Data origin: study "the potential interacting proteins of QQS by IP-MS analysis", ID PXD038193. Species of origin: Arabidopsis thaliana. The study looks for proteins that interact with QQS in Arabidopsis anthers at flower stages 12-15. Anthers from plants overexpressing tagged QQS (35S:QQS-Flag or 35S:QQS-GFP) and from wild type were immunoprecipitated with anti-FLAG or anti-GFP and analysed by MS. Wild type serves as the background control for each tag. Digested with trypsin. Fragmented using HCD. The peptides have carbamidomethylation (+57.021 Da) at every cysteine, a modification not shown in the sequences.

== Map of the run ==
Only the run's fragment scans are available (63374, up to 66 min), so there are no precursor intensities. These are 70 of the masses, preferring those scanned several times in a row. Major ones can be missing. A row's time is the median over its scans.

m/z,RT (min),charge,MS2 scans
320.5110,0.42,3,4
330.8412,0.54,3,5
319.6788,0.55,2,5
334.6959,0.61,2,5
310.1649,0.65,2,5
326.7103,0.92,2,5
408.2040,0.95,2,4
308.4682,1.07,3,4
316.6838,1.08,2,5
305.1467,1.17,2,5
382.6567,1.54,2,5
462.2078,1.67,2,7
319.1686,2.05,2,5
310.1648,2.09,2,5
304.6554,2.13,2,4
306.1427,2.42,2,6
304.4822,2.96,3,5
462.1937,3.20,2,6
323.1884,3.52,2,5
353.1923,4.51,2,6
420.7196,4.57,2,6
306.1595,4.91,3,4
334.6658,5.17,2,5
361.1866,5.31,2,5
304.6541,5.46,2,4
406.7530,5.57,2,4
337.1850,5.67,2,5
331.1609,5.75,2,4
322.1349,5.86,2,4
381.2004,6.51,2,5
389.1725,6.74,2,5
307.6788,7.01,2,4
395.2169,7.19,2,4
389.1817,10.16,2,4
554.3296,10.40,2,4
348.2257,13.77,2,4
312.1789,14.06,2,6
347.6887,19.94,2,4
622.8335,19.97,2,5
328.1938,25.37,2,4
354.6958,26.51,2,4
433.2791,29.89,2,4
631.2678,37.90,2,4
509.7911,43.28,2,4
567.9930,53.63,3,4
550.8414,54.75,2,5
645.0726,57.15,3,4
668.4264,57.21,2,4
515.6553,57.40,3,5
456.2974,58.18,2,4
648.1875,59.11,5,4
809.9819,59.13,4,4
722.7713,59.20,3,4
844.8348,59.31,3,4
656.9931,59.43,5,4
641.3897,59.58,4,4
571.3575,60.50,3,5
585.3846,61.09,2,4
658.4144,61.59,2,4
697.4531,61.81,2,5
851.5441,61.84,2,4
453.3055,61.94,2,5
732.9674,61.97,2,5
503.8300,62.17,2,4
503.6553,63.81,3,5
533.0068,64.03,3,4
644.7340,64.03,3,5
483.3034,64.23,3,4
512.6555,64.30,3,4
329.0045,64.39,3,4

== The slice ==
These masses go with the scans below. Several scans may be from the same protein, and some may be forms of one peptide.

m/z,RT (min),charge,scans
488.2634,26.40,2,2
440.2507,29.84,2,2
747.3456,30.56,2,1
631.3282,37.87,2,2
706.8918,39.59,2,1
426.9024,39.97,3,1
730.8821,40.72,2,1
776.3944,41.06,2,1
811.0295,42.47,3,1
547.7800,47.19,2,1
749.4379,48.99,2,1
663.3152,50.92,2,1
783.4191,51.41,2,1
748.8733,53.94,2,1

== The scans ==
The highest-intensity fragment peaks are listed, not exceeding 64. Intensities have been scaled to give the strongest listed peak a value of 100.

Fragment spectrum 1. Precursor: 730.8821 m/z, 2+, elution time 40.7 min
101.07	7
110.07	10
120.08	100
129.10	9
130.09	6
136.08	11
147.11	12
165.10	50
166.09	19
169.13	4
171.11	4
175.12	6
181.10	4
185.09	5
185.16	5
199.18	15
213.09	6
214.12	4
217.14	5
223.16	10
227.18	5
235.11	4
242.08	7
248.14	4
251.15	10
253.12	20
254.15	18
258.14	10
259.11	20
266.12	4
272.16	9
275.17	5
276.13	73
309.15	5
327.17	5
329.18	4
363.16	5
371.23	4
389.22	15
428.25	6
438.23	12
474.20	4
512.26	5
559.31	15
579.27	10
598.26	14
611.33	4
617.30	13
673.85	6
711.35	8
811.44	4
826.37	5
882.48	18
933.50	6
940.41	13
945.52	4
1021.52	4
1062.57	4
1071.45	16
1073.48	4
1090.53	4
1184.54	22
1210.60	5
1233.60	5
Fragment annotation:
y1 +F	166.09
y2 +S	253.12
y5 +PTQ	579.27
y10	1090.53
b3 +GTI	272.16
b4 +V	371.23
b8	811.44
b9 +A	882.48
y2-H2O	235.11
y3-H2O	363.16
b3-H2O	254.15
b11-H2O	1062.57
internal-HGA	266.12
internal-PTQ-H2O	309.15
internal-PTQ	327.17
imm(Q)	101.07
imm(H)	110.07
imm(F)	120.08
What it could be:
1. GTIVFVHGAPTQSF (0.85)
2. another sequence or form (0.15)
Source protein: hypothetical protein (At1g52510, A0A178W824)

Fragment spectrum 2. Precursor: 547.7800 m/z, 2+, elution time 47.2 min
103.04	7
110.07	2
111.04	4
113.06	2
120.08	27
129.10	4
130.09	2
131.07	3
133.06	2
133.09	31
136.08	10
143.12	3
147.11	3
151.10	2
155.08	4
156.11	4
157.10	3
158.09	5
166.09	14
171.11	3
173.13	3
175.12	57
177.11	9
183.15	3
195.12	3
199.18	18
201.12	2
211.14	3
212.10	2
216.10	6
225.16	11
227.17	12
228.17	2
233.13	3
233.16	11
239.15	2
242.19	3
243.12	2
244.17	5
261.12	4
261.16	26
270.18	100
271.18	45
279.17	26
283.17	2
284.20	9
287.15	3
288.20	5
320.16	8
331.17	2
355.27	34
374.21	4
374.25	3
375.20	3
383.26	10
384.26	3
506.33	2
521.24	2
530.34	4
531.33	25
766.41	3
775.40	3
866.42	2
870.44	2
Fragment annotation:
y1 +F	166.09
y3 +PG	320.16
y6 +SGG	521.24
b2 +LP	211.14
b3 +Y	374.21
b8	775.40
a2	183.15
imm(F)	120.08
imm(Y)	136.08
What it could be:
1. LPYLSSGGPGF (0.50)
2. another sequence or form (0.50)
Source protein: hypothetical protein (At1g52510, A0A178W824), if the peptide is right

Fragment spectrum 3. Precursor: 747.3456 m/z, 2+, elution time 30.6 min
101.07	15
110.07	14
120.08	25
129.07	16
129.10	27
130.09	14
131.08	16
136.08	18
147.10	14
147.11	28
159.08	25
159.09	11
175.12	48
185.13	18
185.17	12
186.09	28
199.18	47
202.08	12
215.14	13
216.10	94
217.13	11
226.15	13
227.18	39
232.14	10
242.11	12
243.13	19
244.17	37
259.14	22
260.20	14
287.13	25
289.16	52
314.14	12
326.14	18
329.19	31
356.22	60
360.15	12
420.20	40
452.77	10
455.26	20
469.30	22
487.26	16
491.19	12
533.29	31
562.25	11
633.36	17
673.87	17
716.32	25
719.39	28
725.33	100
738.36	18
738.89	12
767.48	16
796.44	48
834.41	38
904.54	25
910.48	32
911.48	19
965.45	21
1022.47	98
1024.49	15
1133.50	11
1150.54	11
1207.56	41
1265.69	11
Fragment annotation:
y1 +R	175.12
y2 +G	232.14
y3 +G	289.16
y4 +M	420.20
y5 +L	533.29
y7 +SV	719.39
y8 +D	834.41
y9 +M	965.45
y10 +G	1022.47
y11 +Q	1150.54
y12 +G	1207.56
b2 +SA	159.08
b3 +G	216.10
b4 +A	287.13
y11-NH3	1133.50
b5-H2O	326.14
a2	131.08
a4	259.14
internal-GAG	186.09
internal-GAGQ	314.14
imm(Q)	101.07
What it could be:
1. SAGAGQGMDSVLMGGR (0.99)
Source protein: Protein transport protein SEC23 D (SEC23D, Q9ZQH3)
Looks chimeric with: LIEILNPQNKPGR, charge 2, m/z 746.44; its peaks: b2 227.18, y3 329.19, b3 356.22, b4 469.30, y7 796.44, y8 910.48, y11 1265.69

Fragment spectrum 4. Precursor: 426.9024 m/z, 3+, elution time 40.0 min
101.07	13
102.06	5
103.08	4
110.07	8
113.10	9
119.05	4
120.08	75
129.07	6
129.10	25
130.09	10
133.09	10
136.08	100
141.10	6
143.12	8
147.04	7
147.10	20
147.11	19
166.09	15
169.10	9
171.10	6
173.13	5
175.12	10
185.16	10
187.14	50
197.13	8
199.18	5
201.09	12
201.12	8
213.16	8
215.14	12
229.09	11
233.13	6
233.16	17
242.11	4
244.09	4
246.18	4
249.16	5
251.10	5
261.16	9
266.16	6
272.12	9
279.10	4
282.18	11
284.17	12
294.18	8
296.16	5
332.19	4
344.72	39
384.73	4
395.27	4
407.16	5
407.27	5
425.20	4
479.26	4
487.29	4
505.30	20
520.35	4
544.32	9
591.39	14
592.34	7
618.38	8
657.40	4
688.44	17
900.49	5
Fragment annotation:
y1 +K	147.11
y2 +V	246.18
y5 +GTT	505.30
y6 +L	618.38
y1-H2O	129.10
y1-NH3	130.09
y5-H2O	487.29
b3-H2O	296.16
b4-H2O	425.20
a1	102.06
a2	215.14
internal-AEA	272.12
internal-AFL	332.19
imm(F)	120.08
What it could be:
1. EIAEAFLGTTVK (0.90)
Source protein: Heat shock 70 kDa protein 2 (HSP70-2, P22954)

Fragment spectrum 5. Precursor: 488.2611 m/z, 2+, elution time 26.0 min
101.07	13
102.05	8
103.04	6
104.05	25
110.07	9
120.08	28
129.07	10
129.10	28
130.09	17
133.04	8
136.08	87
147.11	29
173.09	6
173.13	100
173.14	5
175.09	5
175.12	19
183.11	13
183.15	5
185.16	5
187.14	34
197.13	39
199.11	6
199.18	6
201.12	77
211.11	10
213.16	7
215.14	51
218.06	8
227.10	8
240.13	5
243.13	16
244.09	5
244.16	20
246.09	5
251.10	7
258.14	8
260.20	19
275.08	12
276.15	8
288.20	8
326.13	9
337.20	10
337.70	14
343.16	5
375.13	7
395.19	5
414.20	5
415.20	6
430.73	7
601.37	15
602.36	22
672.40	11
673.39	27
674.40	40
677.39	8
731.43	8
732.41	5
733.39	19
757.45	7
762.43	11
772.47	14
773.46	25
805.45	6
Fragment annotation:
y1 +K	147.11
y2 +L	260.20
y6	733.39
b2 +EI	243.13
y1-H2O	129.10
y1-NH3	130.09
a1	102.05
a2	215.14
imm(M)	104.05
What it could be:
1. EIMNEVLK (0.75)
2. another sequence or form (0.25)
Source protein: SNF1-related protein kinase catalytic subunit alpha KIN11 (KIN11, P92958), if the peptide is right

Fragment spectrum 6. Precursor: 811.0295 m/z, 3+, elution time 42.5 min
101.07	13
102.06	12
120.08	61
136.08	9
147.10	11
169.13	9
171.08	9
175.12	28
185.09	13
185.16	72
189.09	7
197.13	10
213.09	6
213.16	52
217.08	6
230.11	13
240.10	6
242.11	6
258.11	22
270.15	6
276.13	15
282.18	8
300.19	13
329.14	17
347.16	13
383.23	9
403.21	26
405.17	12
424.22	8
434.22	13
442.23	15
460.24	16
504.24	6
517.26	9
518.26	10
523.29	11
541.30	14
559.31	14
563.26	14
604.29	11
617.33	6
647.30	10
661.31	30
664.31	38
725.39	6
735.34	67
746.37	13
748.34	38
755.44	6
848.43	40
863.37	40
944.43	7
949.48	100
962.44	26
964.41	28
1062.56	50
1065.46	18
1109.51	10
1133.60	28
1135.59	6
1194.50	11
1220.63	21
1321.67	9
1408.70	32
Fragment annotation:
y1 +R	175.12
y3 +PM	403.21
y4 +N	517.26
y5 +S	604.29
y6 +G	661.31
y7 +S	748.34
y8 +D	863.37
y9 +T	964.41
y10 +T	1065.46
y11 +E	1194.50
b2 +VP	197.13
b5 +SGY	504.24
b6 +L	617.33
b7 +E	746.37
b9 +SE	962.44
b10 +F	1109.51
b9-H2O	944.43
a2	169.13
internal-PSG	242.11
internal-PSGYL	518.26
internal-PSGYLE	647.30
imm(Q)	101.07
imm(E)	102.06
imm(F)	120.08
imm(Y)	136.08
What it could be:
1. VPSGYLESEFQETTDSGSNPMR (0.99)
Source protein: SNF1-related protein kinase catalytic subunit alpha KIN11 (KIN11, P92958)

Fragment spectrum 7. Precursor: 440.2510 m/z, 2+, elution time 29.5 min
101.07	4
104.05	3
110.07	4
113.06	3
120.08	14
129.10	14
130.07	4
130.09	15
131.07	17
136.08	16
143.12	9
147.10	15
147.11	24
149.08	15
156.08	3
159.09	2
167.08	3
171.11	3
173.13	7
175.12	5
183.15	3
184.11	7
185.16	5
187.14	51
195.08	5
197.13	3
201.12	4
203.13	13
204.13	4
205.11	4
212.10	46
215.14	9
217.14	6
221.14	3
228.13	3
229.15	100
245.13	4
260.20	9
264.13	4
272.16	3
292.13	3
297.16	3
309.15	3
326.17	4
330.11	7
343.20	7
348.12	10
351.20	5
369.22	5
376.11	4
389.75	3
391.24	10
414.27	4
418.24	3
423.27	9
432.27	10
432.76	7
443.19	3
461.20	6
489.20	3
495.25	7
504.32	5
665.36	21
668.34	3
Fragment annotation:
y1 +K	147.11
y2 +G	204.13
y3 +F	351.20
y5 +GS	495.25
y7 +GI	665.36
b2 +TL	215.14
b3 +G	272.16
y1-H2O	129.10
y1-NH3	130.09
b2-H2O	197.13
a2	187.14
internal-GIG	228.13
internal-GSF	292.13
imm(F)	120.08
What it could be:
1. TLGIGSFGK (0.99)
Source protein: SNF1-related protein kinase catalytic subunit alpha KIN11 (KIN11, P92958)

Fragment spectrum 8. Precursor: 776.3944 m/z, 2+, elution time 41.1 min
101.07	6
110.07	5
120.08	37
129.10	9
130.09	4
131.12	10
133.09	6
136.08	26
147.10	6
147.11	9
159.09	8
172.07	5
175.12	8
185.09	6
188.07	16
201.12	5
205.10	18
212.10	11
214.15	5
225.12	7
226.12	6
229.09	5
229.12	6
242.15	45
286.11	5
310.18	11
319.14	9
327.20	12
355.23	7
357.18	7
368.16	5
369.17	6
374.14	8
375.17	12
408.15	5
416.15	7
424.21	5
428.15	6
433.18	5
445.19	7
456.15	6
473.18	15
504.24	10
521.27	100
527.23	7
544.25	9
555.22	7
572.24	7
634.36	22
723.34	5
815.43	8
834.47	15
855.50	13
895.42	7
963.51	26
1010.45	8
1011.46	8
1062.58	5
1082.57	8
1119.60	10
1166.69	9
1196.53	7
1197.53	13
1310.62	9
Fragment annotation:
y1 +K	147.11
y2 +Y	310.18
y3 +N	424.21
y4 +P	521.27
y5 +L	634.36
y7 +SI	834.47
y8 +E	963.51
y9 +V	1062.58
y10 +G	1119.60
b2 +FG	205.10
b3 +N	319.14
b4 +N	433.18
y1-H2O	129.10
y1-NH3	130.09
y4-NH3	504.24
b4-NH3	416.15
b5-NH3	473.18
b6-NH3	572.24
internal-GN	172.07
internal-SI	201.12
internal-PN	212.10
internal-NN	229.09
internal-VE	229.12
internal-PNY	375.17
imm(F)	120.08
imm(Y)	136.08
What it could be:
1. FGNNGVESILPNYK (0.99)
Source protein: SNF1-related protein kinase catalytic subunit alpha KIN11 (KIN11, P92958)

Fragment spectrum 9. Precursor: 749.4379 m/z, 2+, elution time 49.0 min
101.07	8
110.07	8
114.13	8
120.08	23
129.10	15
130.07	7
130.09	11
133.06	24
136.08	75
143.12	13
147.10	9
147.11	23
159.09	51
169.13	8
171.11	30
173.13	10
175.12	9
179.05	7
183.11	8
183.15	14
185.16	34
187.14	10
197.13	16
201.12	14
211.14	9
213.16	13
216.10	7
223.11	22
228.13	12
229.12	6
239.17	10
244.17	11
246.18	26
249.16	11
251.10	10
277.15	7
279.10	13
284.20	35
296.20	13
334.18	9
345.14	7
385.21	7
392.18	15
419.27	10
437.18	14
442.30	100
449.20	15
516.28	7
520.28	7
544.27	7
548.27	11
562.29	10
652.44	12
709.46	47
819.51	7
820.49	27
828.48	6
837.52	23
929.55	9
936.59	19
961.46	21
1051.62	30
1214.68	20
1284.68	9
Fragment annotation:
y1 +K	147.11
y2 +V	246.18
y4 +PV	442.30
y6 +PI	652.44
y7 +G	709.46
y8 +Q	837.52
y8²⁺	419.27
y9 +V	936.59
y10 +D	1051.62
y11 +Y	1214.68
b2 +IG	171.11
b3 +L	284.20
b5 +YD	562.29
y1-H2O	129.10
y1-NH3	130.09
y8-NH3	820.49
b5-H2O	544.27
a2	143.12
internal-PV-CO	169.13
internal-PI-CO	183.15
internal-PV	197.13
internal-PI	211.14
internal-VQ	228.13
internal-LY-CO	249.16
internal-YD-CO	251.10
internal-LY	277.15
internal-YD	279.10
internal-PVV	296.20
internal-GLY	334.18
internal-LYD	392.18
internal-GLYD	449.20
imm(Q)	101.07
imm(Y)	136.08
What it could be:
1. IGLYDVQGPIPVVK (0.99)
Source protein: Protein transport protein SEC23 D (SEC23D, Q9ZQH3)

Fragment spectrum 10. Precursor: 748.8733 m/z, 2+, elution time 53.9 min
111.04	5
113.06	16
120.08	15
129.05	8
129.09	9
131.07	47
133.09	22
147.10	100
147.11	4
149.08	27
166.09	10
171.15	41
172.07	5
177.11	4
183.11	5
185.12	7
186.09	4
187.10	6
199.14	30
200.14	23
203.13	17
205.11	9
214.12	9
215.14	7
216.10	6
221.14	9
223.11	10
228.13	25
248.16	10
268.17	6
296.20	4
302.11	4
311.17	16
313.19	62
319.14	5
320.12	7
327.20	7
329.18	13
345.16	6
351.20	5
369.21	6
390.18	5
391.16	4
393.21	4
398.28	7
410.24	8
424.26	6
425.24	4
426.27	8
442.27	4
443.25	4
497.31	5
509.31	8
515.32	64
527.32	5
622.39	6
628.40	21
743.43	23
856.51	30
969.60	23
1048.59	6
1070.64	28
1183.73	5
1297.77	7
Fragment annotation:
y1 +F	166.09
y2 +G	223.11
b2 +IN	228.13
y3-H2O	319.14
y3-NH3	320.12
y4-H2O	390.18
y4-NH3	391.16
a2	200.14
imm(F)	120.08
What it could be:
1. INFGDTLSQIANGF (0.45)
2. another sequence or form (0.55)
Source protein: hypothetical protein (At1g52510, A0A178W824), if the peptide is right

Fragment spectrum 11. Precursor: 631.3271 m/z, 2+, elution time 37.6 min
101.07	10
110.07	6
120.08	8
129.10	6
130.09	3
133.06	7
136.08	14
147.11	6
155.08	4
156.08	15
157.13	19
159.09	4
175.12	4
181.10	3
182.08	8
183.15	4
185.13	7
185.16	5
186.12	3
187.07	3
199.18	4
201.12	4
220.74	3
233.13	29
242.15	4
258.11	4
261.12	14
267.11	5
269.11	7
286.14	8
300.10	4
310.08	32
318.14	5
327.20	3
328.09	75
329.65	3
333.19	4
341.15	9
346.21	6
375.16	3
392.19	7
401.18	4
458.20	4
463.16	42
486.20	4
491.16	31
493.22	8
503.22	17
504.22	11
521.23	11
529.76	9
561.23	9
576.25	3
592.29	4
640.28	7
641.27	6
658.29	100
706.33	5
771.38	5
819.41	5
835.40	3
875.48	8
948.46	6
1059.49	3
Fragment annotation:
y1 +K	147.11
y2 +W	333.19
y3 +C	493.22
y4 +V	592.29
y5 +N	706.33
y6 +L	819.41
y7 +E	948.46
b2 +AL	185.13
y1-H2O	129.10
y1-NH3	130.09
y8-NH3	1059.49
y8-H2O²⁺	529.76
a2	157.13
imm(Q)	101.07
imm(W)	159.09
What it could be:
1. ALQELNVCWK as its M+1 isotope (0.90)
Source protein: SNF1-related protein kinase catalytic subunit alpha KIN11 (KIN11, P92958)

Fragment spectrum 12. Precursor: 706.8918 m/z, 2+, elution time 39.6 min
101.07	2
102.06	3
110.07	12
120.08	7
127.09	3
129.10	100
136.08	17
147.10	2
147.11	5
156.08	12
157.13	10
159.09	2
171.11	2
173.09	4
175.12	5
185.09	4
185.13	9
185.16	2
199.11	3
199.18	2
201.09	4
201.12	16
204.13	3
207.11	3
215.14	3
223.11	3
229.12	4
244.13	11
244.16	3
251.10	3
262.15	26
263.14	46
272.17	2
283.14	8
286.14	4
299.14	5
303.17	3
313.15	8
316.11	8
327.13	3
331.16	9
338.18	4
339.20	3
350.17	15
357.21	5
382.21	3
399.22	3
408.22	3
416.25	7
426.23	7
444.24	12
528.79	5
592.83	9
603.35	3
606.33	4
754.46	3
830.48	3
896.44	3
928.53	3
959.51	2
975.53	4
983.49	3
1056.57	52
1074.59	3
Fragment annotation:
y1 +R	175.12
y2 +S	262.15
y5 +LLD	603.35
y7 +NL	830.48
y8 +E	959.51
y9 +P	1056.57
y9²⁺	528.79
y10²⁺ +K	592.83
b2 +DL	229.12
b3 +K	357.21
b3-H2O	339.20
a2	201.12
imm(E)	102.06
What it could be:
1. DLKPENLLLDSR (0.99)
Source protein: SNF1-related protein kinase catalytic subunit alpha KIN11 (KIN11, P92958)

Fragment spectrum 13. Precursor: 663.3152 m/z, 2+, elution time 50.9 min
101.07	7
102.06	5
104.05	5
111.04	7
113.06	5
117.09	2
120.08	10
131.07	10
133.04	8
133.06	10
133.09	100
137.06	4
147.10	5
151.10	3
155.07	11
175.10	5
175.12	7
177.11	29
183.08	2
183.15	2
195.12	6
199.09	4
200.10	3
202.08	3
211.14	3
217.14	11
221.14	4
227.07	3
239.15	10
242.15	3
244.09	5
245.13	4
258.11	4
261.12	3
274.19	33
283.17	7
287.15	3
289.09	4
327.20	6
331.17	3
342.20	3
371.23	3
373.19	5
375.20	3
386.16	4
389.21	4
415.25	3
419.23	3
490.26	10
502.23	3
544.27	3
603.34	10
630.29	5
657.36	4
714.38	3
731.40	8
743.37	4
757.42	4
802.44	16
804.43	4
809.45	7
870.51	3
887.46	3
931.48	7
Fragment annotation:
y1 +N	133.06
y2 +Q	261.12
b2 +IP	211.14
b6	657.36
b7 +F	804.43
y2-NH3	244.09
b8-H2O	887.46
a2	183.15
imm(Q)	101.07
imm(E)	102.06
imm(F)	120.08
imm(C(cam))	133.04
What it could be:
1. IPLFGEFTCQN (0.75)
2. another sequence or form (0.25)
Source protein: hypothetical protein (At1g52510, A0A178W824), if the peptide is right

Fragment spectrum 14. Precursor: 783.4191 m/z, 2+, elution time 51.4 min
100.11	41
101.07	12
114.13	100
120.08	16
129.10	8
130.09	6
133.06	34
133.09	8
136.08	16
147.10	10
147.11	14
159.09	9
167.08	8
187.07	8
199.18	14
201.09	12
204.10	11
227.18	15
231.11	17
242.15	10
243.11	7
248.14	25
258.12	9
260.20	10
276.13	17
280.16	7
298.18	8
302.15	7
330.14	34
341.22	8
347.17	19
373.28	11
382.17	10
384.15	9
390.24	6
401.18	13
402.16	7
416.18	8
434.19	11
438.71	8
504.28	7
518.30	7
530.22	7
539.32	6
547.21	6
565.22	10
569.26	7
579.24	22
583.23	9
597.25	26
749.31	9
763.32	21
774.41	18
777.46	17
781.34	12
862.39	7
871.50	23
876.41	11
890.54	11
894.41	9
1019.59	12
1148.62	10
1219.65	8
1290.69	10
Fragment annotation:
y1 +K	147.11
y2 +I	260.20
y3 +L	373.28
y7	777.46
y8 +I	890.54
y9 +E	1019.59
y10 +E	1148.62
y11 +A	1219.65
y12 +A	1290.69
b2 +QF	276.13
b3 +A	347.17
b8	876.41
y1-H2O	129.10
y1-NH3	130.09
b2-H2O	258.12
b3-NH3	330.14
b4-NH3	401.18
b5-NH3	530.22
a1	101.07
a2	248.14
precursor-H2O²⁺	774.41
imm(F)	120.08
What it could be:
1. QFAAEEISSMVLIK (0.99)
Source protein: Heat shock 70 kDa protein 2 (HSP70-2, P22954) (or a close relative)

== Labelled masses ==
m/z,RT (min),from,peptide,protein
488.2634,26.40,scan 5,EIMNEVLK (uncertain),"KIN11, if the peptide is right"
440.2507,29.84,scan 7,TLGIGSFGK,KIN11
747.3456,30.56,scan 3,SAGAGQGMDSVLMGGR,SEC23D
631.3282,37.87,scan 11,ALQELNVCWK as its M+1 isotope,KIN11
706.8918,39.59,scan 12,DLKPENLLLDSR,KIN11
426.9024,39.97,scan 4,EIAEAFLGTTVK,HSP70-2
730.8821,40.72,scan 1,GTIVFVHGAPTQSF,hypothetical protein (A0A178W824)
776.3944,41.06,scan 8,FGNNGVESILPNYK,KIN11
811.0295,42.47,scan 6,VPSGYLESEFQETTDSGSNPMR,KIN11
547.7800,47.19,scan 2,LPYLSSGGPGF (uncertain),"hypothetical protein (A0A178W824), if the peptide is right"
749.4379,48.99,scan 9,IGLYDVQGPIPVVK,SEC23D
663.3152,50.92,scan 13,IPLFGEFTCQN (uncertain),"hypothetical protein (A0A178W824), if the peptide is right"
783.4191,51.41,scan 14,QFAAEEISSMVLIK,HSP70-2 (or a close relative)
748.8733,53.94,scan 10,INFGDTLSQIANGF (only a guess),"hypothetical protein (A0A178W824), if the peptide is right"

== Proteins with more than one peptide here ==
- Scans 3 and 9: 2 peptides of Protein transport protein SEC23 D (SEC23D, Q9ZQH3). These scans cover residues 166-179 and 231-246 of its 745 residues.
- Scans 4 and 14: 2 peptides of Heat shock 70 kDa protein 2 (HSP70-2, P22954). These scans cover residues 117-130 and 133-144 of its 653 residues. 1 of the peptides could also come from a close relative.
- Scans 6, 7, 8, 11 and 12: 5 peptides of SNF1-related protein kinase catalytic subunit alpha KIN11 (KIN11, P92958). These scans cover residues 8-21, 25-33, 143-154, 338-359 and 413-422 of its 512 residues. Scan 5 may belong here too.